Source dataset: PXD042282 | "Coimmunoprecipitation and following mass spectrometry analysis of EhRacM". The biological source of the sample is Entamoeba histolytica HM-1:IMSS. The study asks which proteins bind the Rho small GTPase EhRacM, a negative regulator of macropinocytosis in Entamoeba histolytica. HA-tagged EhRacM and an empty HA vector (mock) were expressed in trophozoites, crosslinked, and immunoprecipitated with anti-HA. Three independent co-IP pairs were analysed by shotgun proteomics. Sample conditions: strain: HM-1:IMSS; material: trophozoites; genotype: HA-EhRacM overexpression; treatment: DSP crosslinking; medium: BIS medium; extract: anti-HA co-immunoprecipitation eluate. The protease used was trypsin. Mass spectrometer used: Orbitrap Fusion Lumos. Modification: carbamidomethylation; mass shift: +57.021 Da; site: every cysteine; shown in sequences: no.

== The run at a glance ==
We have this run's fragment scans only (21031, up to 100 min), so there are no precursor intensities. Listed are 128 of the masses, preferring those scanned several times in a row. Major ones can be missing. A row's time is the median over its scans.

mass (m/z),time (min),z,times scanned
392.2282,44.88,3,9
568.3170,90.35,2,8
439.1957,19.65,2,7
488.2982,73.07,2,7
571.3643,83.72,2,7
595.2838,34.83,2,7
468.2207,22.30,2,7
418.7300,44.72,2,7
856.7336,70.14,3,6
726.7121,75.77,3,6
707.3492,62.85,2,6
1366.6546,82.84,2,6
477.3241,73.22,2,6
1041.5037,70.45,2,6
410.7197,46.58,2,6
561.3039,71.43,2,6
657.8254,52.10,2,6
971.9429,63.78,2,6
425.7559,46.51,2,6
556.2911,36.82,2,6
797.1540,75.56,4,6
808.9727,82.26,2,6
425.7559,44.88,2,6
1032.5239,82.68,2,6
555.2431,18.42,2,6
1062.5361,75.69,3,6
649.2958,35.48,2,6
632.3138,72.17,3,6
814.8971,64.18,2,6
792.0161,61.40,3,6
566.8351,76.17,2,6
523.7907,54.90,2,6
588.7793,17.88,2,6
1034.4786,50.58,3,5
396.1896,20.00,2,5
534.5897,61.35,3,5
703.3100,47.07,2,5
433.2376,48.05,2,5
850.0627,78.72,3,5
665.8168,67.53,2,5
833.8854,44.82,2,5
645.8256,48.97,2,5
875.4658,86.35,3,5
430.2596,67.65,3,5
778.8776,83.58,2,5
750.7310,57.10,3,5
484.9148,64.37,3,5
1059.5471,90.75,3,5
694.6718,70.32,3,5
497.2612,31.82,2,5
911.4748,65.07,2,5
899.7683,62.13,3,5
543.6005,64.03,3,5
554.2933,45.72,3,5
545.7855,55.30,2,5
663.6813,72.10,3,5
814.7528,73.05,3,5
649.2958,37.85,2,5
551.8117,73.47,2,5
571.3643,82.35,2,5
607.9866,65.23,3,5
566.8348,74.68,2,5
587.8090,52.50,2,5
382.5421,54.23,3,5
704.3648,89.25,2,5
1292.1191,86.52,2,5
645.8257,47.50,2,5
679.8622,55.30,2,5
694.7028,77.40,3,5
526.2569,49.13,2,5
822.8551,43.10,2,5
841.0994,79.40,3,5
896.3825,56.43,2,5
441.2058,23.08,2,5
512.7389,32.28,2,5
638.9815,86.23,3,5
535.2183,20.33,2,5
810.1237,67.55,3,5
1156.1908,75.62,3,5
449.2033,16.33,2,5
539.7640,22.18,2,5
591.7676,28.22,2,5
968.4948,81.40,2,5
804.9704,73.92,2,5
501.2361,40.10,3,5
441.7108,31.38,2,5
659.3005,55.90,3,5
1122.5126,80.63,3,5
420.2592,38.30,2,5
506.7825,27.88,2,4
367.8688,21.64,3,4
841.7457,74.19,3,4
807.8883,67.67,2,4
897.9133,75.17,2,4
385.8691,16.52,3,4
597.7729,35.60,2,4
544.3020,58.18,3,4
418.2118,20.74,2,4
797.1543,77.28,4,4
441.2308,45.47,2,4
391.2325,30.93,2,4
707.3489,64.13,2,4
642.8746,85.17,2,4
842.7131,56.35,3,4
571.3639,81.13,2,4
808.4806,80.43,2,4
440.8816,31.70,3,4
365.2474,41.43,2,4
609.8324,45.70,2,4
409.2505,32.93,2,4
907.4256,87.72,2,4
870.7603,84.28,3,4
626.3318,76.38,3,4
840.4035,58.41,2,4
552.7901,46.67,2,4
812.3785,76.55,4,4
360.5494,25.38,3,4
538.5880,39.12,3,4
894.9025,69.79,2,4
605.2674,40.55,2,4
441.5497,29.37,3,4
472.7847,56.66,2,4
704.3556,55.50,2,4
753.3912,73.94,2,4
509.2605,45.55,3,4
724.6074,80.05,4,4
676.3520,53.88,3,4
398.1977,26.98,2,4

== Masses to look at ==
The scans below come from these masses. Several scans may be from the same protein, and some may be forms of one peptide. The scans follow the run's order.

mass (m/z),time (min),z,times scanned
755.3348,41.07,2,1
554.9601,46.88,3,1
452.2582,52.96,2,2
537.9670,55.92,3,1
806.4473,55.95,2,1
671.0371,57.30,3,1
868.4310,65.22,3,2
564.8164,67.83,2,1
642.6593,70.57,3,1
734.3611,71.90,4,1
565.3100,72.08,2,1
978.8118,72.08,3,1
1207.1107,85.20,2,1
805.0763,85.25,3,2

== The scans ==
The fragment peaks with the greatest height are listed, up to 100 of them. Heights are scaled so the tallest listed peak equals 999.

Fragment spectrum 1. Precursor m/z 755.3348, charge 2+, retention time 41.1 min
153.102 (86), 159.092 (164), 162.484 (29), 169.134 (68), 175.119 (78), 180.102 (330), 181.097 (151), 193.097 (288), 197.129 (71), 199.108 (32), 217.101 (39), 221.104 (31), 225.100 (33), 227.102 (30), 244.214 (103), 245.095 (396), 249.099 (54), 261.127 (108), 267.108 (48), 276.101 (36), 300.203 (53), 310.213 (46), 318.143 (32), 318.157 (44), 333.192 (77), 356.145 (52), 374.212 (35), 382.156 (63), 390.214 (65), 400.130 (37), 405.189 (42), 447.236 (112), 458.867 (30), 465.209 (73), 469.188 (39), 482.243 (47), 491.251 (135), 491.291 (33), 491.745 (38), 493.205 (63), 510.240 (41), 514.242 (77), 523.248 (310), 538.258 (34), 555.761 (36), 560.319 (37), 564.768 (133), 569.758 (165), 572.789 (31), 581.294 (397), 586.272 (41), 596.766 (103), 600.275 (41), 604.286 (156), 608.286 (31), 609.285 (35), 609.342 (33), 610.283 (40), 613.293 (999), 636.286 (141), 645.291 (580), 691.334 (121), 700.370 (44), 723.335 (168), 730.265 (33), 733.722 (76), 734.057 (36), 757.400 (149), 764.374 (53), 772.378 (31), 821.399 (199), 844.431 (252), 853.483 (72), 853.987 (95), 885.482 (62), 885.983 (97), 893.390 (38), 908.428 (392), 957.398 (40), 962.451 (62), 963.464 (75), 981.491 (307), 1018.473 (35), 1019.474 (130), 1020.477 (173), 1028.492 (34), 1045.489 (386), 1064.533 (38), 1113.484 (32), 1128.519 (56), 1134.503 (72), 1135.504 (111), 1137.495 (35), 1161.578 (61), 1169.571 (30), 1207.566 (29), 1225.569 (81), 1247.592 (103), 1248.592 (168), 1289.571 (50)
Hits: {"GYPM(ox)HSGGM(ox)LGGWK": "99%"}
Source protein: NADP-dependent isopropanol dehydrogenase (ADH1, P35630)
Annotation:
- y(2) +WK, 333.19
- y(3) +G, 390.21
- y(4) +G, 447.24
- y(5) +L, 560.32
- y(7) +GM(ox), 764.37
- y(8) +G, 821.40
- y(9) +S, 908.43
- y(10) +H, 1045.49
- y(10)++, 523.25
- y(11)++ +M(ox), 596.77
- y(12) +P, 1289.57
- y(12)++, 645.29
- b(3) +GYP, 318.14
- y(8)-CH4SO, 757.40
- y(9)-CH4SO, 844.43
- y(10)-CH4SO, 981.49
- y(10)-CH4SO++, 491.25
- y(10)-H2O++, 514.24
- y(11)-CH4SO, 1128.52
- y(11)-CH4SO++, 564.77
- y(12)-CH4SO, 1225.57
- y(12)-CH4SO++, 613.29
- y(12)-H2O++, 636.29
- b(12)-CH4SO, 1113.48
- a(2), 193.10
- p-CH4SO++, 723.34
- internal PM(ox)H, 382.16
- internal PM(ox)HS, 469.19
- W immonium, 159.09

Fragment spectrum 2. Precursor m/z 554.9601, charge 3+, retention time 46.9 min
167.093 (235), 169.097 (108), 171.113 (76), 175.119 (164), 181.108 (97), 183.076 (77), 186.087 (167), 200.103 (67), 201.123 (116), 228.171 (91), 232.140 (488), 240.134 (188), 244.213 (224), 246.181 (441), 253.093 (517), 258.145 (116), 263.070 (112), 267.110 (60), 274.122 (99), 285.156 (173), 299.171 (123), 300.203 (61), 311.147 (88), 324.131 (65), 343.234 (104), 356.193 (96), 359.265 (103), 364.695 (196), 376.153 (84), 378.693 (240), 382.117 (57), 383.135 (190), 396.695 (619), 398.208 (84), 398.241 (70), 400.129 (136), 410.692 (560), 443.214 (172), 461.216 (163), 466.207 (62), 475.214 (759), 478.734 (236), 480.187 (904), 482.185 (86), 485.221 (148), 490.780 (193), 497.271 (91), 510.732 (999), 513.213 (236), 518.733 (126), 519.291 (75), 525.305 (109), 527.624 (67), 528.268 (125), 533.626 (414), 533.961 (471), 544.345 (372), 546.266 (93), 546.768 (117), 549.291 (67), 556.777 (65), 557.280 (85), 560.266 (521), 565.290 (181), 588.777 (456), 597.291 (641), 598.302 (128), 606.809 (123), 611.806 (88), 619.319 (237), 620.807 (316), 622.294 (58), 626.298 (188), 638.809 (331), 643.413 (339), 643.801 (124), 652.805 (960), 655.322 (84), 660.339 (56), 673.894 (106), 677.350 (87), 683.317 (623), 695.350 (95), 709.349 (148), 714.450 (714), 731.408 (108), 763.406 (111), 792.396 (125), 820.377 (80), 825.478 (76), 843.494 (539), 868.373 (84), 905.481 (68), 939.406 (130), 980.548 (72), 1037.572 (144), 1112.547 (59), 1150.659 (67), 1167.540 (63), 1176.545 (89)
Hits: {"HDM(ox)ILGHEAVGQIVK": "99%"}
Source protein: NADP-dependent isopropanol dehydrogenase (ADH1, P35630)
Annotation:
- y(2) +VK, 246.18
- y(3) +I, 359.27
- y(5) +GQ, 544.35
- y(6) +V, 643.41
- y(7) +A, 714.45
- y(8) +E, 843.49
- y(9) +H, 980.55
- y(9)++, 490.78
- y(10) +G, 1037.57
- y(10)++, 519.29
- y(11) +L, 1150.66
- y(14)++ +DM(ox)I, 763.41
- b(2) +HD, 253.09
- b(3) +M(ox), 400.13
- b(4) +I, 513.21
- b(5) +L, 626.30
- b(6) +G, 683.32
- b(7) +H, 820.38
- b(7)++, 410.69
- b(8)++ +E, 475.21
- b(9)++ +A, 510.73
- b(10)++ +V, 560.27
- b(11) +G, 1176.55
- b(11)++, 588.78
- b(12)++ +Q, 652.81
- b(13)++ +I, 709.35
- y(2)-H2O, 228.17
- y(8)-H2O, 825.48
- y(14)-CH4SO++, 731.41
- b(3)-H2O, 382.12
- b(6)-CH4SO, 619.32
- b(8)-H2O++, 466.21
- b(11)-CH4SO, 1112.55
- b(12)-H2O++, 643.80
- a(4), 485.22
- a(5), 598.30
- a(6), 655.32
- p-CH4SO+++, 533.63
- internal LG, 171.11
- internal GQ, 186.09
- internal DM(ox), 263.07
- internal HE, 267.11
- internal VGQ, 285.16
- internal GQI, 299.17
- internal GHE, 324.13
- internal AVGQ, 356.19
- internal DM(ox)I, 376.15
- internal VGQI, 398.24
- p-CH4SO+++ M+1, 533.96

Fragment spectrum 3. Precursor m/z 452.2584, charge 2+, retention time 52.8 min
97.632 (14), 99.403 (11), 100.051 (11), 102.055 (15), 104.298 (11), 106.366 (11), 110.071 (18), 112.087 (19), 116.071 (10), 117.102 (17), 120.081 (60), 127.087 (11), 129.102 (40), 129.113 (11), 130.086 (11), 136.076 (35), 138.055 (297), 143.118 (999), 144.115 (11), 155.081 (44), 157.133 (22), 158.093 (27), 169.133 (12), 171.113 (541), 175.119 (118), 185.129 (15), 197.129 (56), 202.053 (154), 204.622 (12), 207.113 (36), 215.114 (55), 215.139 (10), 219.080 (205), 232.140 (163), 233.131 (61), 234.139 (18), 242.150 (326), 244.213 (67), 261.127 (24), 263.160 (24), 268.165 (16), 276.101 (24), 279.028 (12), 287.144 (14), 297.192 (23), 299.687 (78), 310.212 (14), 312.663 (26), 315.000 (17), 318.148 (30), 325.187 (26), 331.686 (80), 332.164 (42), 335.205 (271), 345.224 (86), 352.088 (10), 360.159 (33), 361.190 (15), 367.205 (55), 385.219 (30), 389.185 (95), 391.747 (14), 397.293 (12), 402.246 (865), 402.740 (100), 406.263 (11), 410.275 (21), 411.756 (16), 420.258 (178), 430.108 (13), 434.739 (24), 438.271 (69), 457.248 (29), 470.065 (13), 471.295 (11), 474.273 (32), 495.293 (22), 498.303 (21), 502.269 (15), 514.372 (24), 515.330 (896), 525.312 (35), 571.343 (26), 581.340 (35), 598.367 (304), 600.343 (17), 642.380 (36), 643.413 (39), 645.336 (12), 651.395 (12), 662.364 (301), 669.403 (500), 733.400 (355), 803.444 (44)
Hits: {"GLAM(ox)LGIGR": "99%"}
Source protein: NADP-dependent isopropanol dehydrogenase (ADH1, P35630)
Annotation:
- y(1) +R, 175.12
- y(2) +G, 232.14
- y(3) +I, 345.22
- y(4) +G, 402.25
- y(5) +L, 515.33
- y(6) +M(ox), 662.36
- y(6)++, 331.69
- y(7) +A, 733.40
- y(7)++, 367.21
- b(2) +GL, 171.11
- b(3) +A, 242.15
- b(4) +M(ox), 389.19
- b(5) +L, 502.27
- y(1)-NH3, 158.09
- y(2)-NH3, 215.11
- y(4)-NH3, 385.22
- y(5)-NH3, 498.30
- y(6)-CH4SO, 598.37
- y(6)-NH3, 645.34
- y(6)-CH4SO++, 299.69
- y(7)-CH4SO, 669.40
- y(7)-CH4SO++, 335.21
- b(4)-CH4SO, 325.19
- b(5)-CH4SO, 438.27
- b(6)-CH4SO, 495.29
- a(2), 143.12
- a(4), 361.19
- a(5), 474.27
- p-CH4SO++, 420.26
- internal LA-CO, 157.13
- internal LA, 185.13
- internal AM(ox), 219.08
- internal M(ox)L-CO, 233.13
- internal M(ox)L, 261.13
- internal M(ox)LG, 318.15
- internal LAM(ox), 332.16
- R-NH3 immonium, 112.09
- R immonium, 129.11

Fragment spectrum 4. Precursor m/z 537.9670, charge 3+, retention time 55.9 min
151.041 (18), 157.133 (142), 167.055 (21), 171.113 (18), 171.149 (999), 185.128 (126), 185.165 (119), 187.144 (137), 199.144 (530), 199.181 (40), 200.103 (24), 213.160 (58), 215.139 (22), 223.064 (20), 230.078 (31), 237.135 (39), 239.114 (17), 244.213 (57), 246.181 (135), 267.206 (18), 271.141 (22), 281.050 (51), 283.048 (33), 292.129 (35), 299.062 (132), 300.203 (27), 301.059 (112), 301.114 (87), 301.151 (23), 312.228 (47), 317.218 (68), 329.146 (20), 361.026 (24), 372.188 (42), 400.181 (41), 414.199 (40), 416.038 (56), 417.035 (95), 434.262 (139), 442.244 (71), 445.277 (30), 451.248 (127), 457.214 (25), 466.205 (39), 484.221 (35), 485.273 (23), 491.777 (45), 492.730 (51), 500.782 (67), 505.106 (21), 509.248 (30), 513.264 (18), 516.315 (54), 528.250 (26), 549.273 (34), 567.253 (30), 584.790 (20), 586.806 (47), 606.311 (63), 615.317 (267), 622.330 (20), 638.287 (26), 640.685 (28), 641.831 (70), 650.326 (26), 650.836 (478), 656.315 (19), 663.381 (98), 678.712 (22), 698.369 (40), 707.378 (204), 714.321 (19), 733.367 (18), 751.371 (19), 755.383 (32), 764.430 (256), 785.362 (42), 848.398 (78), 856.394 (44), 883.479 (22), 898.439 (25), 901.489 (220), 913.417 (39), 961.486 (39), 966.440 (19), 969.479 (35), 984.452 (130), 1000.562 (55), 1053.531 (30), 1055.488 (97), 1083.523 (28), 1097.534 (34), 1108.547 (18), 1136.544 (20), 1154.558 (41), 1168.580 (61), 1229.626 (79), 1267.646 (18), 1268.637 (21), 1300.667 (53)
Hits: {"VVIAGGDVHTFAQAVK": "99%"}
Source protein: NADP-dependent isopropanol dehydrogenase (ADH1, P35630)
Annotation:
- y(2) +VK, 246.18
- y(3) +A, 317.22
- y(4) +Q, 445.28
- y(5) +A, 516.32
- y(6) +F, 663.38
- y(7) +T, 764.43
- y(8) +H, 901.49
- y(8)++, 451.25
- y(9) +V, 1000.56
- y(9)++, 500.78
- y(11)++ +GD, 586.81
- y(12) +G, 1229.63
- y(12)++, 615.32
- y(13) +A, 1300.67
- y(13)++, 650.84
- y(14)++ +I, 707.38
- b(2) +VV, 199.14
- b(3) +I, 312.23
- y(8)-H2O, 883.48
- y(8)-H2O++, 442.24
- y(9)-H2O++, 491.78
- y(12)-H2O++, 606.31
- y(13)-H2O++, 641.83
- y(14)-H2O++, 698.37
- a(2), 171.15
- internal IA-CO, 157.13
- internal AV, 171.11
- internal IA, 185.13
- internal VI-CO, 185.17
- internal AQ, 200.10
- internal VI, 213.16
- internal GGD, 230.08
- internal VH, 237.14
- internal HT, 239.11
- internal AQA, 271.14
- internal AGGD, 301.11
- internal GGDV, 329.15

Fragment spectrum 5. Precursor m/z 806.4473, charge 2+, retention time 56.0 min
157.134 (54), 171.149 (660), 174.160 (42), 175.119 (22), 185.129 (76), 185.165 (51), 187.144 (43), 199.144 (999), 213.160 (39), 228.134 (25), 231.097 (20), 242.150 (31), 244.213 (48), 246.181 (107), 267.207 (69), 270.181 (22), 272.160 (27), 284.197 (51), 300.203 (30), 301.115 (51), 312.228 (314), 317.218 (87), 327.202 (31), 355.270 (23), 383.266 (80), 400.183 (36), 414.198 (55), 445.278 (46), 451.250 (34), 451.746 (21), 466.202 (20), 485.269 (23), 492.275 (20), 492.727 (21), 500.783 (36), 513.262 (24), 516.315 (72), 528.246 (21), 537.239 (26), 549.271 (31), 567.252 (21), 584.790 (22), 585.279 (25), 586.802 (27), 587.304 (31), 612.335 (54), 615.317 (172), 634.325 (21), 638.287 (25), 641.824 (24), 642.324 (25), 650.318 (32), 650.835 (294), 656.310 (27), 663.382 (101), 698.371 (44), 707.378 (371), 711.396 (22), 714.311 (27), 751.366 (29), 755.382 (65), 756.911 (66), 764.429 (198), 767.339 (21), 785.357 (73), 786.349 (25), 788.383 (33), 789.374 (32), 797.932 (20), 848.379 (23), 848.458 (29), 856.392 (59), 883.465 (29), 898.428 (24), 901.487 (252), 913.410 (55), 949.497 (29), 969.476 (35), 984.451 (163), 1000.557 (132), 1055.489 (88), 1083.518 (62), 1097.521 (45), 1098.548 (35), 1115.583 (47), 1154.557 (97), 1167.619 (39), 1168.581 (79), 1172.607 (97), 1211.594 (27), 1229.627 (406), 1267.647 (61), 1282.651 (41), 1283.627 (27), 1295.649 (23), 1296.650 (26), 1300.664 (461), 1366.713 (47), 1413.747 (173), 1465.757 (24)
The same neutral mass as scan 4, in a different charge state and at about the same time. Shared peaks include that scan's y(9), y(9)++, y(11)++, y(12), y(12)++, y(13), y(13)++ and y(14)++.
Hits: {"VVIAGGDVHTFAQAVK": "99%"}
Source protein: NADP-dependent isopropanol dehydrogenase (ADH1, P35630)
Annotation:
- y(2) +VK, 246.18
- y(3) +A, 317.22
- y(4) +Q, 445.28
- y(5) +A, 516.32
- y(6) +F, 663.38
- y(7) +T, 764.43
- y(8) +H, 901.49
- y(8)++, 451.25
- y(9) +V, 1000.56
- y(9)++, 500.78
- y(10) +D, 1115.58
- y(11) +G, 1172.61
- y(11)++, 586.80
- y(12) +G, 1229.63
- y(12)++, 615.32
- y(13) +A, 1300.66
- y(13)++, 650.84
- y(14) +I, 1413.75
- y(14)++, 707.38
- y(15)++ +V, 756.91
- b(2) +VV, 199.14
- b(3) +I, 312.23
- b(4) +A, 383.27
- b(7) +GGD, 612.34
- b(9) +VH, 848.46
- b(12) +TFA, 1167.62
- b(14) +QA, 1366.71
- y(10)-NH3, 1098.55
- y(13)-H2O, 1282.65
- y(13)-NH3, 1283.63
- y(13)-H2O++, 641.82
- y(13)-NH3++, 642.32
- y(14)-H2O++, 698.37
- a(2), 171.15
- a(4), 355.27
- p-NH3++, 797.93
- internal IA-CO, 157.13
- internal IA, 185.13
- internal VI-CO, 185.17
- internal VI, 213.16
- internal IAG, 242.15
- internal VIA, 284.20
- internal AGGD, 301.12
- y(11)++ M+1, 587.30

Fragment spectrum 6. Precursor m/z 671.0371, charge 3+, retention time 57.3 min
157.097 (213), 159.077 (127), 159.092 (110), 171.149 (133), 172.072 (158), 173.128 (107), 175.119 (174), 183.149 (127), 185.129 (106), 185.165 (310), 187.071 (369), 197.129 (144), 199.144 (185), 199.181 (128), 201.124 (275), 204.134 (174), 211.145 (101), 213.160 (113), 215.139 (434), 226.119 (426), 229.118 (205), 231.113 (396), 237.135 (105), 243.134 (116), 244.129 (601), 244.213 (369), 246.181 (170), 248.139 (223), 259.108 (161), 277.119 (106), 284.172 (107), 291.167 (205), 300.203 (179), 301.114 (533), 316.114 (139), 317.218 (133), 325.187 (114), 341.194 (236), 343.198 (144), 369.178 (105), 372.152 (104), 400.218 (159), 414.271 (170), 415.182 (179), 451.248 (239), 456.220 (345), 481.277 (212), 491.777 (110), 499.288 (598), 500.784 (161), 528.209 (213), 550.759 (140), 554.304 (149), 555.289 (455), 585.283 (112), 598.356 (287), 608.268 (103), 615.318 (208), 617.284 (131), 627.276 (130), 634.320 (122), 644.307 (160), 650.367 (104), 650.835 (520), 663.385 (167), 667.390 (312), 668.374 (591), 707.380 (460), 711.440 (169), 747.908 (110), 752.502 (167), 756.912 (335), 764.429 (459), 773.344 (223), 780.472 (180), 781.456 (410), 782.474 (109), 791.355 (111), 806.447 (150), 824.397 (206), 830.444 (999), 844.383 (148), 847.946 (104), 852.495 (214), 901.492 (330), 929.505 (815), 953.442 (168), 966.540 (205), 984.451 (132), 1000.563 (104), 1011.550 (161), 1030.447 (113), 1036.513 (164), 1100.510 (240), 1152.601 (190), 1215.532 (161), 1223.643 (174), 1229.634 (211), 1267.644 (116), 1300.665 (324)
Relative to scan 5, the neutral mass is about 399.21 Da heavier. Recurring here: scan 5's y(9), y(9)++, y(12), y(12)++, y(13), y(13)++, y(14)++ and y(15)++. Shifted by that mass: that scan's b(2) to 598.36 (b(6) here), b(3) to 711.44 (b(7) here), b(4) to 782.47 (b(8) here), b(7) to 1011.55 (b(11) here).
Hits: {"GVDKVVIAGGDVHTFAQAVK": "99%"}
Source protein: NADP-dependent isopropanol dehydrogenase (ADH1, P35630)
Annotation:
- y(2) +VK, 246.18
- y(3) +A, 317.22
- y(6) +FAQ, 663.39
- y(7) +T, 764.43
- y(8) +H, 901.49
- y(8)++, 451.25
- y(9) +V, 1000.56
- y(9)++, 500.78
- y(12) +GGD, 1229.63
- y(12)++, 615.32
- y(13) +A, 1300.67
- y(13)++, 650.84
- y(14)++ +I, 707.38
- y(15)++ +V, 756.91
- y(16)++ +V, 806.45
- b(2) +GV, 157.10
- b(4) +DK, 400.22
- b(5) +V, 499.29
- b(6) +V, 598.36
- b(7) +I, 711.44
- b(8) +A, 782.47
- b(11) +GGD, 1011.55
- b(17)++, 847.95
- y(9)-H2O++, 491.78
- y(15)-H2O++, 747.91
- b(5)-H2O, 481.28
- b(6)-NH3++, 291.17
- a(3), 244.13
- internal AGGD, 301.11
- internal VDK, 343.20
Another precursor seems to contribute: QFEGTVEAGENAIIVNGHK [z=3] - y(2) 284.17, y(3) 341.19, y(5) 554.30, y(6) 667.39, y(7) 780.47, b(7) 791.36

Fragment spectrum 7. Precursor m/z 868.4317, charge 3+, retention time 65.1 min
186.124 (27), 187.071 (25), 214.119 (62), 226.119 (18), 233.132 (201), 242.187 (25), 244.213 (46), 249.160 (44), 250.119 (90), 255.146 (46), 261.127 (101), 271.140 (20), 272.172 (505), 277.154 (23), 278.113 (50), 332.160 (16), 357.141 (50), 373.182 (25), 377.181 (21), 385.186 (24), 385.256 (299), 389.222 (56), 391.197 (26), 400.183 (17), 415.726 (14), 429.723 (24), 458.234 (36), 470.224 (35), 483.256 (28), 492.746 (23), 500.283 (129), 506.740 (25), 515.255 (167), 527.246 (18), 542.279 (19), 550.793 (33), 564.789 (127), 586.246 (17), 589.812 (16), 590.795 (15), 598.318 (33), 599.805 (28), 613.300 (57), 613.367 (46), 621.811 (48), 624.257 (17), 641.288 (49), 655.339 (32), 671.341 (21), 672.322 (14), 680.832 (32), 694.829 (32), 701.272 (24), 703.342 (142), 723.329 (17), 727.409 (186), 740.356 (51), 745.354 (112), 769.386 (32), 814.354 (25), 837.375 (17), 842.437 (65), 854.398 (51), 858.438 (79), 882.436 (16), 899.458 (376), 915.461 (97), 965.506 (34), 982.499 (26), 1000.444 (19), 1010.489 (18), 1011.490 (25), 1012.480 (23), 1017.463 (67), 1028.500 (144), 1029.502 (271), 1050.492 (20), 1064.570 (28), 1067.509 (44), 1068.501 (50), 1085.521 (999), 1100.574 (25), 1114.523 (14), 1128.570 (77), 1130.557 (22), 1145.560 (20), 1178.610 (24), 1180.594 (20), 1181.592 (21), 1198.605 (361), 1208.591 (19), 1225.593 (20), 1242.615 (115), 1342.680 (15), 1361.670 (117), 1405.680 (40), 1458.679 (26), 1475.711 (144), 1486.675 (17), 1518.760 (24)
Hits: {"M(ox)IKPGSDIGNVNYLGEGDNIDIPR": "99%"}
Source protein: NADP-dependent isopropanol dehydrogenase (ADH1, P35630)
Annotation:
- y(2) +PR, 272.17
- y(3) +I, 385.26
- y(4) +D, 500.28
- y(5) +I, 613.37
- y(6) +N, 727.41
- y(7) +D, 842.44
- y(8) +G, 899.46
- y(9) +E, 1028.50
- y(10) +G, 1085.52
- y(11) +L, 1198.61
- y(11)++, 599.81
- y(12) +Y, 1361.67
- y(13) +N, 1475.71
- b(2) +M(ox)I, 261.13
- b(3) +K, 389.22
- b(7), 745.35
- b(7)++, 373.18
- b(8) +I, 858.44
- b(8)++, 429.72
- b(9) +G, 915.46
- b(9)++, 458.23
- b(10) +N, 1029.50
- b(10)++, 515.26
- b(11) +V, 1128.57
- b(11)++, 564.79
- b(12) +N, 1242.62
- b(12)++, 621.81
- b(13) +Y, 1405.68
- b(13)++, 703.34
- b(14) +L, 1518.76
- y(2)-NH3, 255.15
- y(4)-NH3, 483.26
- y(8)-NH3, 882.44
- y(9)-H2O, 1010.49
- y(10)-H2O, 1067.51
- y(10)-NH3, 1068.50
- y(11)-H2O, 1180.59
- y(11)-H2O++, 590.80
- y(13)-NH3, 1458.68
- b(6)-NH3, 613.30
- b(10)-CH4SO, 965.51
- b(10)-H2O, 1011.49
- b(10)-NH3, 1012.48
- b(10)-NH3++, 506.74
- b(11)-CH4SO, 1064.57
- b(12)-CH4SO, 1178.61
- b(12)-NH3, 1225.59
- b(13)-NH3++, 694.83
- a(2), 233.13
- a(11), 1100.57
- internal NV-CO, 186.12
- internal GE, 187.07
- internal NV, 214.12
- internal IK, 242.19
- internal YL-CO, 249.16
- internal NY-CO, 250.12
- internal GNV, 271.14
- internal YL, 277.15
- internal NY, 278.11
- internal PGSD, 357.14
- internal VNY, 377.18
- internal GNVN, 385.19
- internal NYL, 391.20
- internal DIGN, 400.18
- internal PGSDI, 470.22
- internal PGSDIG, 527.25
- y(11)-H2O M+1, 1181.59

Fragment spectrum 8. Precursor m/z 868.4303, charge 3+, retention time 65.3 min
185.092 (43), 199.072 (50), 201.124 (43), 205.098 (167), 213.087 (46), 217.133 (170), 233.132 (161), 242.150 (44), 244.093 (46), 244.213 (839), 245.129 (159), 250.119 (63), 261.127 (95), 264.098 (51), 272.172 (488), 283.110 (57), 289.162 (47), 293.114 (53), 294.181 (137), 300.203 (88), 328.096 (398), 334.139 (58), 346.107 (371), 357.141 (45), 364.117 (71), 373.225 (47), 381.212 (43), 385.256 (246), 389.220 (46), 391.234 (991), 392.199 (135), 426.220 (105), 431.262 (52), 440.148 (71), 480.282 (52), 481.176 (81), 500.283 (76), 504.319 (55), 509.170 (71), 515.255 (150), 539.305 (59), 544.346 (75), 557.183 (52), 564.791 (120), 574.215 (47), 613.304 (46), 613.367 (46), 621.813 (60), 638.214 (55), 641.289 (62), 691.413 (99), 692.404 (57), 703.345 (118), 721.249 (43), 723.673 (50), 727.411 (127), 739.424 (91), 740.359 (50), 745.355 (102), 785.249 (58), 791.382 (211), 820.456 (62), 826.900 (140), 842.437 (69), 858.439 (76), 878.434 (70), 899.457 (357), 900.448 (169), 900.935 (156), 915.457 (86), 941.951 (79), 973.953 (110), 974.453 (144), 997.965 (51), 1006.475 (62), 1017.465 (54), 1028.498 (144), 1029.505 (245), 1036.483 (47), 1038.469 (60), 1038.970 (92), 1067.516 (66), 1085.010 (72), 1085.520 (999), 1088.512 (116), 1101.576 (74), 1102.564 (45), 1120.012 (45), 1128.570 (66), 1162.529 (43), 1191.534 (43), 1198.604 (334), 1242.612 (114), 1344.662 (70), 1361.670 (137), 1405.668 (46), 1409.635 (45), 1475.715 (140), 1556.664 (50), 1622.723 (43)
Same precursor as scan 7 and at about the same time. Recurring here: scan 7's y(6), y(7), y(8), y(9), y(10), y(11), y(12) and y(13).
Hits: {"M(ox)IKPGSDIGNVNYLGEGDNIDIPR": "99%"}
Source protein: NADP-dependent isopropanol dehydrogenase (ADH1, P35630)
Annotation:
- y(2) +PR, 272.17
- y(3) +I, 385.26
- y(4) +D, 500.28
- y(5) +I, 613.37
- y(6) +N, 727.41
- y(7) +D, 842.44
- y(8) +G, 899.46
- y(9) +E, 1028.50
- y(10) +G, 1085.52
- y(11) +L, 1198.60
- y(12) +Y, 1361.67
- y(13) +N, 1475.72
- b(2) +M(ox)I, 261.13
- b(3) +K, 389.22
- b(7), 745.36
- b(8) +I, 858.44
- b(9) +G, 915.46
- b(10) +N, 1029.51
- b(10)++, 515.26
- b(11) +V, 1128.57
- b(11)++, 564.79
- b(12) +N, 1242.61
- b(12)++, 621.81
- b(13) +Y, 1405.67
- b(13)++, 703.35
- y(10)-H2O, 1067.52
- b(6)-NH3, 613.30
- a(2), 233.13
- internal GEG, 244.09
- internal PGSD, 357.14

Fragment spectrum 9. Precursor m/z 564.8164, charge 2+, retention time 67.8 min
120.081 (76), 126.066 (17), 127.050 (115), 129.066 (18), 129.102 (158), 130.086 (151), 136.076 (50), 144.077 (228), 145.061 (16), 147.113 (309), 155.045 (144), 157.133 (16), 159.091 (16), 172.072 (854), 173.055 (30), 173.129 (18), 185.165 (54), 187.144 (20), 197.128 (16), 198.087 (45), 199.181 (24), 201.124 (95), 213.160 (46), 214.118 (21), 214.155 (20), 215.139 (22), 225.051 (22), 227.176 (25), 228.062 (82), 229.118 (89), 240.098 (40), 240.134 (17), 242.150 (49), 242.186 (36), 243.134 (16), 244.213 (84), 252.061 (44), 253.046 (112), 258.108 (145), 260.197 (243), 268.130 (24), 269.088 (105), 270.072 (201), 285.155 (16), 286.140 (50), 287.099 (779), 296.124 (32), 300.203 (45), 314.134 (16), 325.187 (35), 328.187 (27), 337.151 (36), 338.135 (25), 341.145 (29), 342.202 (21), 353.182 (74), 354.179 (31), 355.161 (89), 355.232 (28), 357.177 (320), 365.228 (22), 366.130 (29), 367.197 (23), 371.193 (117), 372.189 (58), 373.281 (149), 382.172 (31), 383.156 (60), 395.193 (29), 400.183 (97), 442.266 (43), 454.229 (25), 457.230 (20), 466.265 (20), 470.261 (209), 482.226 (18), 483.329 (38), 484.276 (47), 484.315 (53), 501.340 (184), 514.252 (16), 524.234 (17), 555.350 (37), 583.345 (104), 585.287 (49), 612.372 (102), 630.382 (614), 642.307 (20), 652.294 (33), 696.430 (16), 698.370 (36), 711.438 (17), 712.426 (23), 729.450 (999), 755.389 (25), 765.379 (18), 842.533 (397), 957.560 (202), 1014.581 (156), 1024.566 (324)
Hits: {"NGDIVEQILK": "99%"}
Source protein: NADP-dependent isopropanol dehydrogenase (ADH1, P35630)
Annotation:
- y(1) +K, 147.11
- y(2) +L, 260.20
- y(3) +I, 373.28
- y(4) +Q, 501.34
- y(5) +E, 630.38
- y(6) +V, 729.45
- y(6)++, 365.23
- y(7) +I, 842.53
- y(8) +D, 957.56
- y(9) +G, 1014.58
- b(2) +NG, 172.07
- b(3) +D, 287.10
- b(4) +I, 400.18
- y(1)-H2O, 129.10
- y(1)-NH3, 130.09
- y(2)-H2O, 242.19
- y(4)-H2O, 483.33
- y(4)-NH3, 484.32
- y(5)-H2O, 612.37
- y(6)-H2O, 711.44
- y(6)-NH3, 712.43
- b(2)-NH3, 155.05
- b(3)-H2O, 269.09
- b(3)-NH3, 270.07
- b(4)-H2O, 382.17
- b(4)-NH3, 383.16
- b(5)-NH3, 482.23
- a(2), 144.08
- a(4), 372.19
- internal GD-CO, 145.06
- internal GD, 173.06
- internal IV-CO, 185.17
- internal IL-CO, 199.18
- internal DI-CO, 201.12
- internal IV, 213.16
- internal QI-CO, 214.16
- internal IL, 227.18
- internal DI, 229.12
- internal EQ-H2O, 240.10
- internal QI, 242.15
- internal EQ, 258.11
- internal GDI, 286.14
- internal DIV, 328.19
- internal IVE, 342.20
- internal EQI-H2O, 353.18
- internal QIL, 355.23
- internal VEQ, 357.18
- internal EQI, 371.19
- internal DIVE, 457.23
- internal IVEQ, 470.26
- internal EQIL, 484.28

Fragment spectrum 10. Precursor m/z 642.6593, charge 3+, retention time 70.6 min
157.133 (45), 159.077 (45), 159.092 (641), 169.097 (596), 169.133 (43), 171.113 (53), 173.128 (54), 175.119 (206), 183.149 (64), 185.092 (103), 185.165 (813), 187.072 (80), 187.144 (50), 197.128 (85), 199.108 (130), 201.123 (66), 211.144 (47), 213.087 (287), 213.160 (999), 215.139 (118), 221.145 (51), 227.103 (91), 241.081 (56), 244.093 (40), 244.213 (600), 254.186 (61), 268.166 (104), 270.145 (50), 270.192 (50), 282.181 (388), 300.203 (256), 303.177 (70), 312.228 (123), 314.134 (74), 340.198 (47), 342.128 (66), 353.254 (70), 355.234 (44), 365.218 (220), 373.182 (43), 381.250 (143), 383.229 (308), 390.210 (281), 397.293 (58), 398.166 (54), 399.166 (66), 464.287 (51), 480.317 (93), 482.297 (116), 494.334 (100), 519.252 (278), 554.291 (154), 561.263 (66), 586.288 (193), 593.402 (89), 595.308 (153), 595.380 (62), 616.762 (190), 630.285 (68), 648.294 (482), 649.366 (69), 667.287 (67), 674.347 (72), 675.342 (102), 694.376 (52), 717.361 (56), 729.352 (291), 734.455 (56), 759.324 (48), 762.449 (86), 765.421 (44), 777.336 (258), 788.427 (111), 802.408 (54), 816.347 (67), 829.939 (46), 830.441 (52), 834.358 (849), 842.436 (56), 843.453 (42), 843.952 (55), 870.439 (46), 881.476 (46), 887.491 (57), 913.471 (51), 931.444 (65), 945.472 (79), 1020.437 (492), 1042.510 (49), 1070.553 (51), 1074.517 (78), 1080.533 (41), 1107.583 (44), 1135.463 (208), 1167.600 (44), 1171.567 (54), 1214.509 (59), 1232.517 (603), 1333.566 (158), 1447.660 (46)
Hits: {"VIVPAITPDWGEEESQR": "99%"}
Source protein: NADP-dependent isopropanol dehydrogenase (ADH1, P35630)
Annotation:
- y(1) +R, 175.12
- y(2) +Q, 303.18
- y(3) +S, 390.21
- y(4) +E, 519.25
- y(5) +E, 648.29
- y(6) +E, 777.34
- y(7) +G, 834.36
- y(8) +W, 1020.44
- y(9) +D, 1135.46
- y(10) +P, 1232.52
- y(10)++, 616.76
- y(11) +T, 1333.57
- y(11)++, 667.29
- b(2) +VI, 213.16
- b(3) +V, 312.23
- b(5) +PA, 480.32
- b(6) +I, 593.40
- y(3)-NH3, 373.18
- y(5)-H2O, 630.29
- y(6)-H2O, 759.32
- y(7)-H2O, 816.35
- y(10)-H2O, 1214.51
- a(2), 185.17
- internal GE-CO, 159.08
- internal PA, 169.10
- internal VP-CO, 169.13
- internal TP-CO, 171.11
- internal PD-CO, 185.09
- internal GE, 187.07
- internal IT-CO, 187.14
- internal VP, 197.13
- internal TP, 199.11
- internal PD, 213.09
- internal IT, 215.14
- internal VPA, 268.17
- internal PAI, 282.18
- internal TPD, 314.13
- internal IVPA, 381.25
- internal PAIT, 383.23
- internal PDW, 399.17
- internal PAITPD, 595.31
- W immonium, 159.09
Another precursor seems to contribute: IPEDLYFLM(ox)K [z=2] - b(2) 211.14, y(5) 717.36, y(7) 945.47, y(8) 1074.52, y(9) 1171.57

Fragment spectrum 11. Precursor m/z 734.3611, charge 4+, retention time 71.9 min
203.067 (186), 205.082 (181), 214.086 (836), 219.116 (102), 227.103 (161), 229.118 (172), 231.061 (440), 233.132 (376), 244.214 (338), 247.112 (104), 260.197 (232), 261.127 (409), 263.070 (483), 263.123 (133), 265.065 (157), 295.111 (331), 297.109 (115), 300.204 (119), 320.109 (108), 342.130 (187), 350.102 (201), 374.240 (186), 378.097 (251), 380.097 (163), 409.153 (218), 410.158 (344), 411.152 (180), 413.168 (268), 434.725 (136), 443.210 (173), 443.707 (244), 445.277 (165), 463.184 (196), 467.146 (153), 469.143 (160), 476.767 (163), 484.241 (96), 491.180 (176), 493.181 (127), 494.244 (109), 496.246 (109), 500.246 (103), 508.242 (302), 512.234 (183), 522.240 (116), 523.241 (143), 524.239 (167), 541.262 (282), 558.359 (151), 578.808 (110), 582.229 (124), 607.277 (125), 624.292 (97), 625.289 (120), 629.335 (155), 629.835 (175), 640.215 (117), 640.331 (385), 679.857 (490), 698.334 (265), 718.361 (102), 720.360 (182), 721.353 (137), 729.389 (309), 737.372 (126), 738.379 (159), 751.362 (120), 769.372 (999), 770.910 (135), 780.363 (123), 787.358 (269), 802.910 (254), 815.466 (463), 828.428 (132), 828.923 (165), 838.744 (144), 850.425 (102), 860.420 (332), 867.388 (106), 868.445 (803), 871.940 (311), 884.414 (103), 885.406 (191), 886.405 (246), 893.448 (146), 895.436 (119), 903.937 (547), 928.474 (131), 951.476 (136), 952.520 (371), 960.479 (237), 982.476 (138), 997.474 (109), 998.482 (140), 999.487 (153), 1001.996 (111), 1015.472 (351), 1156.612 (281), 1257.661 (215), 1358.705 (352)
Hits: {"DIKPEDAVM(ox)LSDM(ox)VTTGFHGAELANIK": "99%"}
Source protein: NADP-dependent isopropanol dehydrogenase (ADH1, P35630)
Annotation:
- y(2) +IK, 260.20
- y(3) +N, 374.24
- y(4) +A, 445.28
- y(5) +L, 558.36
- y(8) +GAE, 815.47
- y(9) +H, 952.52
- y(9)++, 476.77
- y(11) +GF, 1156.61
- y(11)++, 578.81
- y(12) +T, 1257.66
- y(12)++, 629.34
- y(13) +T, 1358.71
- y(13)++, 679.86
- y(14)++ +V, 729.39
- y(15)++ +M(ox), 802.91
- y(16)++ +D, 860.42
- y(17)++ +S, 903.94
- y(18)++ +L, 960.48
- b(2) +DI, 229.12
- b(6), 698.33
- b(7) +A, 769.37
- b(8) +V, 868.45
- b(8)++, 434.73
- b(9) +M(ox), 1015.47
- b(9)++, 508.24
- y(15)-CH4SO++, 770.91
- y(16)-CH4SO++, 828.43
- y(17)-CH4SO++, 871.94
- y(18)-H2O++, 951.48
- b(7)-H2O, 751.36
- b(8)-H2O, 850.43
- b(9)-H2O, 997.47
- p-CH4SO++++, 718.36
- internal PED, 342.13
- internal SDM(ox), 350.10
- internal PEDA, 413.17
- internal M(ox)LSD, 463.18
- internal PEDAV, 512.23
- y(12)++ M+1, 629.84
- y(16)-CH4SO++ M+1, 828.92

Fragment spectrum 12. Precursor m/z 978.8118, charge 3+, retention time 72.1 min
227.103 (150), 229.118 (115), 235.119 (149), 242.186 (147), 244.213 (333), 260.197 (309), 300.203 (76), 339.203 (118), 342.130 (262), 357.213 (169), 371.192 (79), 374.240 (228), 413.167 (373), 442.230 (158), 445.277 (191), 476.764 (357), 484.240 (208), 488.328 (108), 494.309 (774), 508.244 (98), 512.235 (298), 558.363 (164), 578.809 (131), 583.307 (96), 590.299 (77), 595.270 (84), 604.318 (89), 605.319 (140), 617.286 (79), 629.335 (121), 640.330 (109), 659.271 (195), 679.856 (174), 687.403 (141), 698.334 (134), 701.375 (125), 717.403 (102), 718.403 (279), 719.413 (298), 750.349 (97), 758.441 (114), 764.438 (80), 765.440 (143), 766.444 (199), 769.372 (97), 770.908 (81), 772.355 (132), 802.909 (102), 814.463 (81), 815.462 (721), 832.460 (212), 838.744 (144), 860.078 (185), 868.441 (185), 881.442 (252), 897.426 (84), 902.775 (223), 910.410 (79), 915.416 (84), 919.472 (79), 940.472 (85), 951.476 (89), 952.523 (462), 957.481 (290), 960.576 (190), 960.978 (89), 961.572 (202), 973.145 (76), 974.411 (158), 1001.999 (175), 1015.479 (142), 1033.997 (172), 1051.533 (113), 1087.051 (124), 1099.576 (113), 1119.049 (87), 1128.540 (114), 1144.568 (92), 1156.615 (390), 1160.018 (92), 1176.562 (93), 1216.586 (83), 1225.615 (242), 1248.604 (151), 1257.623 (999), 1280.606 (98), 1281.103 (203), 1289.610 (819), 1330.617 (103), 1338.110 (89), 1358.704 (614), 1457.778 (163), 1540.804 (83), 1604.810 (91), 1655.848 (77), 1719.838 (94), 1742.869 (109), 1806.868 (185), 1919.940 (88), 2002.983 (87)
The same neutral mass as scan 11, at another charge and at about the same time. The peaks in common include scan 11's y(9), y(9)++, y(11), y(11)++, y(12)++, y(13), y(13)++ and y(15)++.
Hits: {"DIKPEDAVM(ox)LSDM(ox)VTTGFHGAELANIK": "99%"}
Source protein: NADP-dependent isopropanol dehydrogenase (ADH1, P35630)
Annotation:
- y(2) +IK, 260.20
- y(3) +N, 374.24
- y(4) +A, 445.28
- y(5) +L, 558.36
- y(6) +E, 687.40
- y(7) +A, 758.44
- y(8) +G, 815.46
- y(9) +H, 952.52
- y(9)++, 476.76
- y(11) +GF, 1156.62
- y(11)++, 578.81
- y(12)++ +T, 629.34
- y(13) +T, 1358.70
- y(13)++, 679.86
- y(14) +V, 1457.78
- y(15) +M(ox), 1604.81
- y(15)++, 802.91
- y(16) +D, 1719.84
- y(17) +S, 1806.87
- y(18) +L, 1919.94
- y(19)++ +M(ox), 1034.00
- y(21)++ +AV, 1119.05
- y(22)++ +D, 1176.56
- y(24)++ +PE, 1289.61
- y(24)+++, 860.08
- y(25)+++ +K, 902.78
- y(26)+++ +I, 940.47
- b(2) +DI, 229.12
- b(3) +K, 357.21
- b(5) +PE, 583.31
- b(6) +D, 698.33
- b(7) +A, 769.37
- b(8) +V, 868.44
- b(9) +M(ox), 1015.48
- b(9)++, 508.24
- b(12) +LSD, 1330.62
- b(24)++, 1281.10
- b(25)++ +N, 1338.11
- y(2)-H2O, 242.19
- y(15)-CH4SO, 1540.80
- y(15)-CH4SO++, 770.91
- y(16)-CH4SO, 1655.85
- y(17)-CH4SO, 1742.87
- y(18)-H2O++, 951.48
- y(19)-CH4SO, 2002.98
- y(19)-CH4SO++, 1002.00
- y(21)-CH4SO++, 1087.05
- y(22)-CH4SO++, 1144.57
- y(24)-H2O++, 1280.61
- b(3)-H2O, 339.20
- p-CH4SO+++, 957.48
- p-NH3+++, 973.15
- internal PE, 227.10
- internal PED, 342.13
- internal GAEL, 371.19
- internal PEDA, 413.17
- internal PEDAV, 512.24
- internal PEDAVM(ox), 659.27

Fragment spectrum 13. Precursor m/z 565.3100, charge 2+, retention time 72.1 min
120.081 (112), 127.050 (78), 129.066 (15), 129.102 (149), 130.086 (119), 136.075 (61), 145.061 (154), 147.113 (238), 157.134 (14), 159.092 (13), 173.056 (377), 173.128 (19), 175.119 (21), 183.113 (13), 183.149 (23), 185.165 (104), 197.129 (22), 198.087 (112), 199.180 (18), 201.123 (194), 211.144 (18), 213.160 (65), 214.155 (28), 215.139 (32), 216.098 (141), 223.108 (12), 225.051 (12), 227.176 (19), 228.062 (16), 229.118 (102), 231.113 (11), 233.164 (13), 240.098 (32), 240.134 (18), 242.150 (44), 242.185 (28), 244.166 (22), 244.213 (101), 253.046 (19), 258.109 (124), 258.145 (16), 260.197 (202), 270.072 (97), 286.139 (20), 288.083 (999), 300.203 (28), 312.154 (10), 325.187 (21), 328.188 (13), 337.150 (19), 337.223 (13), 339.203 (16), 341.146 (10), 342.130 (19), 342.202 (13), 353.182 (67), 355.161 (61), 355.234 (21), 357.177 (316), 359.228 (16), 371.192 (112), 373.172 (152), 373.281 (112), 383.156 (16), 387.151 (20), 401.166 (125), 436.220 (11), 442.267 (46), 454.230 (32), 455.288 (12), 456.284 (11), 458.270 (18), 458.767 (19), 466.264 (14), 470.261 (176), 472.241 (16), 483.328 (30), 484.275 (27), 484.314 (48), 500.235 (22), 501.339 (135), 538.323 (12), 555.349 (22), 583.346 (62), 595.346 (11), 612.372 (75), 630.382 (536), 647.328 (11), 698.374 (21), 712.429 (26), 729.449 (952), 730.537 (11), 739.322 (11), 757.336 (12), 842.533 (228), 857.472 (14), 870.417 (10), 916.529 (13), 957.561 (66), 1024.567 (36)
Compared with scan 9, the neutral mass is about 0.99 Da heavier. The peaks in common include that scan's y(1), y(2), y(3), y(4), y(5), y(6), y(7) and y(8). Shifted by that mass: scan 9's b(2) to 173.06, b(3) to 288.08, b(4) to 401.17.
Hits: {"N(deam)GDIVEQILK": "99%"}
Source protein: NADP-dependent isopropanol dehydrogenase (ADH1, P35630)
Annotation:
- y(1) +K, 147.11
- y(2) +L, 260.20
- y(3) +I, 373.28
- y(4) +Q, 501.34
- y(5) +E, 630.38
- y(6) +V, 729.45
- y(7) +I, 842.53
- y(8) +D, 957.56
- b(2) +N(deam)G, 173.06
- b(3) +D, 288.08
- b(4) +I, 401.17
- b(5) +V, 500.24
- b(7) +EQ, 757.34
- b(8) +I, 870.42
- y(1)-H2O, 129.10
- y(1)-NH3, 130.09
- y(2)-H2O, 242.19
- y(4)-H2O, 483.33
- y(4)-NH3, 484.31
- y(5)-H2O, 612.37
- y(6)-NH3, 712.43
- b(3)-H2O, 270.07
- b(4)-H2O, 383.16
- b(7)-H2O, 739.32
- a(2), 145.06
- a(4), 373.17
- a(5), 472.24
- internal IV-CO, 185.17
- internal IL-CO, 199.18
- internal DI-CO, 201.12
- internal IV, 213.16
- internal QI-CO, 214.16
- internal IL, 227.18
- internal DI, 229.12
- internal EQ-H2O, 240.10
- internal QI, 242.15
- internal EQ, 258.11
- internal GDI, 286.14
- internal DIV, 328.19
- internal IVE, 342.20
- internal EQI-H2O, 353.18
- internal QIL, 355.23
- internal VEQ, 357.18
- internal EQI, 371.19
- internal IVEQ, 470.26
- internal EQIL, 484.28

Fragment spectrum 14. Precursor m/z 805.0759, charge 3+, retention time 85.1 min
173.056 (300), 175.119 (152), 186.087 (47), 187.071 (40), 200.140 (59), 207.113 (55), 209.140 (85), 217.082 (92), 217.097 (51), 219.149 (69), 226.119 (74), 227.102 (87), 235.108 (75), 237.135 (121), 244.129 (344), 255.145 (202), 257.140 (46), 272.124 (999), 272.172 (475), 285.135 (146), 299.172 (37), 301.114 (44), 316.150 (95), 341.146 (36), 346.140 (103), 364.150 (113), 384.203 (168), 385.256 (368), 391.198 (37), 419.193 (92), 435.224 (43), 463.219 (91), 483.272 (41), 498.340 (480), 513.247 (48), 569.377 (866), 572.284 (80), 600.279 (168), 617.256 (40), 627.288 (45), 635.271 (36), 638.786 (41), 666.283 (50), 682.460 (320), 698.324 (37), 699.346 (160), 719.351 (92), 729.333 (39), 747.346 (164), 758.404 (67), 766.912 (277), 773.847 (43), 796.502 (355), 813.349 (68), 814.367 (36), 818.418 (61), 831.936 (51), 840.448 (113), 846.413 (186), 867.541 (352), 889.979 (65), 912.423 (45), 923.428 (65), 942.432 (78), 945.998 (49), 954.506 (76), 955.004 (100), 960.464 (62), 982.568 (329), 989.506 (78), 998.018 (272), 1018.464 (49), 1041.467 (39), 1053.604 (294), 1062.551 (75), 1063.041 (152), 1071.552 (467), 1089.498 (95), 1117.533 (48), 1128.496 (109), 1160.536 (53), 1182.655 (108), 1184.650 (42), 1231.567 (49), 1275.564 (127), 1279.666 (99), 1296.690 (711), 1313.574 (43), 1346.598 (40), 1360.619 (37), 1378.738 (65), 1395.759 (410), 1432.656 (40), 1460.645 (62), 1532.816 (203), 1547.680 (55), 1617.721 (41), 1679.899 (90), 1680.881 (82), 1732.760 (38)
Hits: {"DGVFSEVFHVNEADANLALLPR": "99%"}
Source protein: NADP-dependent isopropanol dehydrogenase (ADH1, P35630)
Annotation:
- y(1) +R, 175.12
- y(2) +P, 272.17
- y(3) +L, 385.26
- y(4) +L, 498.34
- y(5) +A, 569.38
- y(6) +L, 682.46
- y(7) +N, 796.50
- y(8) +A, 867.54
- y(9) +D, 982.57
- y(10) +A, 1053.60
- y(11) +E, 1182.66
- y(12) +N, 1296.69
- y(13) +V, 1395.76
- y(14) +H, 1532.82
- y(14)++, 766.91
- y(15) +F, 1679.90
- y(15)++, 840.45
- y(16)++ +V, 889.98
- y(17)++ +E, 954.51
- y(18)++ +S, 998.02
- y(19)++ +F, 1071.55
- b(2) +DG, 173.06
- b(3) +V, 272.12
- b(4) +F, 419.19
- b(6) +SE, 635.27
- b(9) +VFH, 1018.46
- b(10) +V, 1117.53
- b(11) +N, 1231.57
- b(12) +E, 1360.62
- b(14)++ +AD, 773.85
- b(15) +A, 1617.72
- y(2)-NH3, 255.15
- y(9)-NH3++, 483.27
- y(12)-NH3, 1279.67
- y(13)-NH3, 1378.74
- y(14)-NH3++, 758.40
- y(15)-NH3++, 831.94
- y(18)-NH3++, 989.51
- y(19)-H2O++, 1062.55
- y(19)-NH3++, 1063.04
- b(6)-H2O, 617.26
- a(3), 244.13
- a(4), 391.20
- internal AN, 186.09
- internal AD, 187.07
- internal FS-CO, 207.11
- internal HV-CO, 209.14
- internal SE, 217.08
- internal FS-H2O, 217.10
- internal FS, 235.11
- internal HV, 237.14
- internal FH-CO, 257.14
- internal FH, 285.14
- internal ANL, 299.17
- internal DAN, 301.11
- internal SEV, 316.15
- internal FSE-H2O, 346.14
- internal FSE, 364.15
- internal VFH, 384.20
- internal VFSE, 463.22
- internal EVFH, 513.25
- y(17)++ M+1, 955.00

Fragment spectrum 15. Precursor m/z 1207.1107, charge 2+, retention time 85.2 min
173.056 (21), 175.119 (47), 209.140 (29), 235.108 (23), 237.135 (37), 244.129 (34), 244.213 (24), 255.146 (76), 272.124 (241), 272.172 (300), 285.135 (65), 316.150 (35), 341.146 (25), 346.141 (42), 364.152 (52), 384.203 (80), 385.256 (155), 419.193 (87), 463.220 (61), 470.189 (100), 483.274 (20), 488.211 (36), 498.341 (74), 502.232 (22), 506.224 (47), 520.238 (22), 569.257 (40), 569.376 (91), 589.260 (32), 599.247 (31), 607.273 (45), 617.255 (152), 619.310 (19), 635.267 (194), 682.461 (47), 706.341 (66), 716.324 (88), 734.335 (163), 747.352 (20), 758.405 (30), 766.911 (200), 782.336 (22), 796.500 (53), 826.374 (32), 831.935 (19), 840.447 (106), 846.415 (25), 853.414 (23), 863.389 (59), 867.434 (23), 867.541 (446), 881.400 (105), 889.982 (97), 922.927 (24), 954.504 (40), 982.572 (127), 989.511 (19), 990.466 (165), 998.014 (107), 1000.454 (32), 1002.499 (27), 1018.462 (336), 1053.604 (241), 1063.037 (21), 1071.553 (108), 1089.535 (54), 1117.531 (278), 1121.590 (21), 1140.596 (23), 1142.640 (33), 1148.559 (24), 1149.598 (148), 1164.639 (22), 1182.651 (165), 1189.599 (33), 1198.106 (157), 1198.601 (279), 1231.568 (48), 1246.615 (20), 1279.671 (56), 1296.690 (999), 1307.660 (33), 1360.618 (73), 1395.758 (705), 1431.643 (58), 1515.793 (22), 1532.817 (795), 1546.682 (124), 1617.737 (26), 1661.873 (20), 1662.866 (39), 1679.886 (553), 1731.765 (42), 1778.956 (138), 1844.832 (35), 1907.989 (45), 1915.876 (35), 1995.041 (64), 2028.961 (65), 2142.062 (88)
The same neutral mass as scan 14, at another charge and at about the same time. Shared peaks include scan 14's y(14), y(14)++, y(15), y(15)++, y(16)++, y(17)++, y(18)++ and y(19)++.
Hits: {"DGVFSEVFHVNEADANLALLPR": "99%"}
Source protein: NADP-dependent isopropanol dehydrogenase (ADH1, P35630)
Annotation:
- y(1) +R, 175.12
- y(2) +P, 272.17
- y(3) +L, 385.26
- y(4) +L, 498.34
- y(5) +A, 569.38
- y(6) +L, 682.46
- y(7) +N, 796.50
- y(8) +A, 867.54
- y(9) +D, 982.57
- y(10) +A, 1053.60
- y(11) +E, 1182.65
- y(12) +N, 1296.69
- y(13) +V, 1395.76
- y(14) +H, 1532.82
- y(14)++, 766.91
- y(15) +F, 1679.89
- y(15)++, 840.45
- y(16) +V, 1778.96
- y(16)++, 889.98
- y(17) +E, 1907.99
- y(17)++, 954.50
- y(18) +S, 1995.04
- y(18)++, 998.01
- y(19)++ +F, 1071.55
- y(21)++ +GV, 1149.60
- b(2) +DG, 173.06
- b(3) +V, 272.12
- b(4) +F, 419.19
- b(5) +S, 506.22
- b(6) +E, 635.27
- b(7) +V, 734.34
- b(8) +F, 881.40
- b(9) +H, 1018.46
- b(10) +V, 1117.53
- b(11) +N, 1231.57
- b(12) +E, 1360.62
- b(13) +A, 1431.64
- b(13)++, 716.32
- b(14) +D, 1546.68
- b(16) +AN, 1731.77
- b(17) +L, 1844.83
- b(17)++, 922.93
- b(18) +A, 1915.88
- b(19) +L, 2028.96
- b(20) +L, 2142.06
- y(2)-NH3, 255.15
- y(11)-H2O, 1164.64
- y(12)-NH3, 1279.67
- y(14)-NH3, 1515.79
- y(14)-NH3++, 758.41
- y(15)-H2O, 1661.87
- y(15)-NH3, 1662.87
- y(15)-NH3++, 831.94
- y(18)-NH3++, 989.51
- y(19)-NH3++, 1063.04
- y(21)-H2O++, 1140.60
- b(5)-H2O, 488.21
- b(6)-H2O, 617.26
- b(8)-H2O, 863.39
- b(9)-H2O, 1000.45
- a(3), 244.13
- a(6), 607.27
- a(7), 706.34
- a(8), 853.41
- a(9), 990.47
- a(10), 1089.54
- p-H2O++, 1198.11
- p-NH3++, 1198.60
- internal HV-CO, 209.14
- internal FS, 235.11
- internal HV, 237.14
- internal FH, 285.14
- internal SEV, 316.15
- internal FSE-H2O, 346.14
- internal FSE, 364.15
- internal VFH, 384.20
- internal VFSE, 463.22
- internal VFHV, 483.27

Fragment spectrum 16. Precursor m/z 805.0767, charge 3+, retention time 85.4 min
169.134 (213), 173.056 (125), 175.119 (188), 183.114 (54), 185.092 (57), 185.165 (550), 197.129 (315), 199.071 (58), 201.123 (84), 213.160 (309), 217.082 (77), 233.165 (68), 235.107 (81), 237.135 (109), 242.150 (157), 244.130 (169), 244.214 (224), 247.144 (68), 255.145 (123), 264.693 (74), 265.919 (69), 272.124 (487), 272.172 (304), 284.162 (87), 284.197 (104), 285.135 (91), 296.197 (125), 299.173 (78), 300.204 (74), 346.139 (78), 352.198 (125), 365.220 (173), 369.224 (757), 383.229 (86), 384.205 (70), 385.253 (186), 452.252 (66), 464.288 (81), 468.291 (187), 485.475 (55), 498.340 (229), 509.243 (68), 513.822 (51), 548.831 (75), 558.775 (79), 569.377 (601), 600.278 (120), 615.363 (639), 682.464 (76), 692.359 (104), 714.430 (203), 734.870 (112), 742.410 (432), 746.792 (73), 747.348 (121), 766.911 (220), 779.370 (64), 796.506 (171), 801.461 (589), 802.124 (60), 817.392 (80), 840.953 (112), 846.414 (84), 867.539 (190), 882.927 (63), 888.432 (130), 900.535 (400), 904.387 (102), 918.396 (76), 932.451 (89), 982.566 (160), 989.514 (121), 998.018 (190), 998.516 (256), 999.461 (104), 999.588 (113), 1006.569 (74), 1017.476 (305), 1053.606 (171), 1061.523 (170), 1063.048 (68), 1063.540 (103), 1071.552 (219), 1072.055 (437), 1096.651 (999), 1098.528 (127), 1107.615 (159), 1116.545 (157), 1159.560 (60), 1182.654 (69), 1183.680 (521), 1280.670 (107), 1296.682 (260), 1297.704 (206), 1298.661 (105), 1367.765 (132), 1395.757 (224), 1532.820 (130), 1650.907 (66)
The same neutral mass as scan 15, at another charge and at about the same time. The peaks in common include that scan's y(10), y(11), y(12), y(13), y(14), y(14)++, y(18)++ and y(19)++.
Hits: {"DGVFSEVFHVNEADANLALLPR": "99%"}
Source protein: NADP-dependent isopropanol dehydrogenase (ADH1, P35630)
Annotation:
- y(1) +R, 175.12
- y(2) +P, 272.17
- y(3) +L, 385.25
- y(4) +L, 498.34
- y(5) +A, 569.38
- y(6) +L, 682.46
- y(7) +N, 796.51
- y(8) +A, 867.54
- y(9) +D, 982.57
- y(10) +A, 1053.61
- y(11) +E, 1182.65
- y(12) +N, 1296.68
- y(13) +V, 1395.76
- y(14) +H, 1532.82
- y(14)++, 766.91
- y(18)++, 998.02
- y(19)++ +F, 1071.55
- b(2) +DG, 173.06
- b(3) +V, 272.12
- y(2)-NH3, 255.15
- y(19)-NH3++, 1063.05
- a(3), 244.13
- internal ANL, 299.17
- internal VFH, 384.21
- y(18)++ M+1, 998.52
- y(19)++ M+1, 1072.06

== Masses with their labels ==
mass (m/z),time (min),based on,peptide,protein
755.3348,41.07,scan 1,GYPM(ox)HSGGM(ox)LGGWK,ADH1
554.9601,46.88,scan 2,HDM(ox)ILGHEAVGQIVK,ADH1
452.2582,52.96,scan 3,GLAM(ox)LGIGR,ADH1
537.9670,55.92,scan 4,VVIAGGDVHTFAQAVK,ADH1
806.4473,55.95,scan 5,VVIAGGDVHTFAQAVK,ADH1
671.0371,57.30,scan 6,GVDKVVIAGGDVHTFAQAVK,ADH1
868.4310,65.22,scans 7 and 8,M(ox)IKPGSDIGNVNYLGEGDNIDIPR,ADH1
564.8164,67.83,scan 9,NGDIVEQILK,ADH1
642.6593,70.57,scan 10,VIVPAITPDWGEEESQR,ADH1
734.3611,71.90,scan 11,DIKPEDAVM(ox)LSDM(ox)VTTGFHGAELANIK,ADH1
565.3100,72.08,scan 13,N(deam)GDIVEQILK,ADH1
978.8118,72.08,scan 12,DIKPEDAVM(ox)LSDM(ox)VTTGFHGAELANIK,ADH1
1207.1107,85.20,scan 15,DGVFSEVFHVNEADANLALLPR,ADH1
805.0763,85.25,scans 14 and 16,DGVFSEVFHVNEADANLALLPR,ADH1

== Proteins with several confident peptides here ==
- Scans 1, 2, 3, 4, 5, 6, 7, 8, 9, 10, 11, 12, 13, 14, 15 and 16: 10 peptides of NADP-dependent isopropanol dehydrogenase (ADH1, P35630). These scans cover residues 9-17, 59-73, 87-117, 123-171, 226-235 and 241-284 of its 366 residues.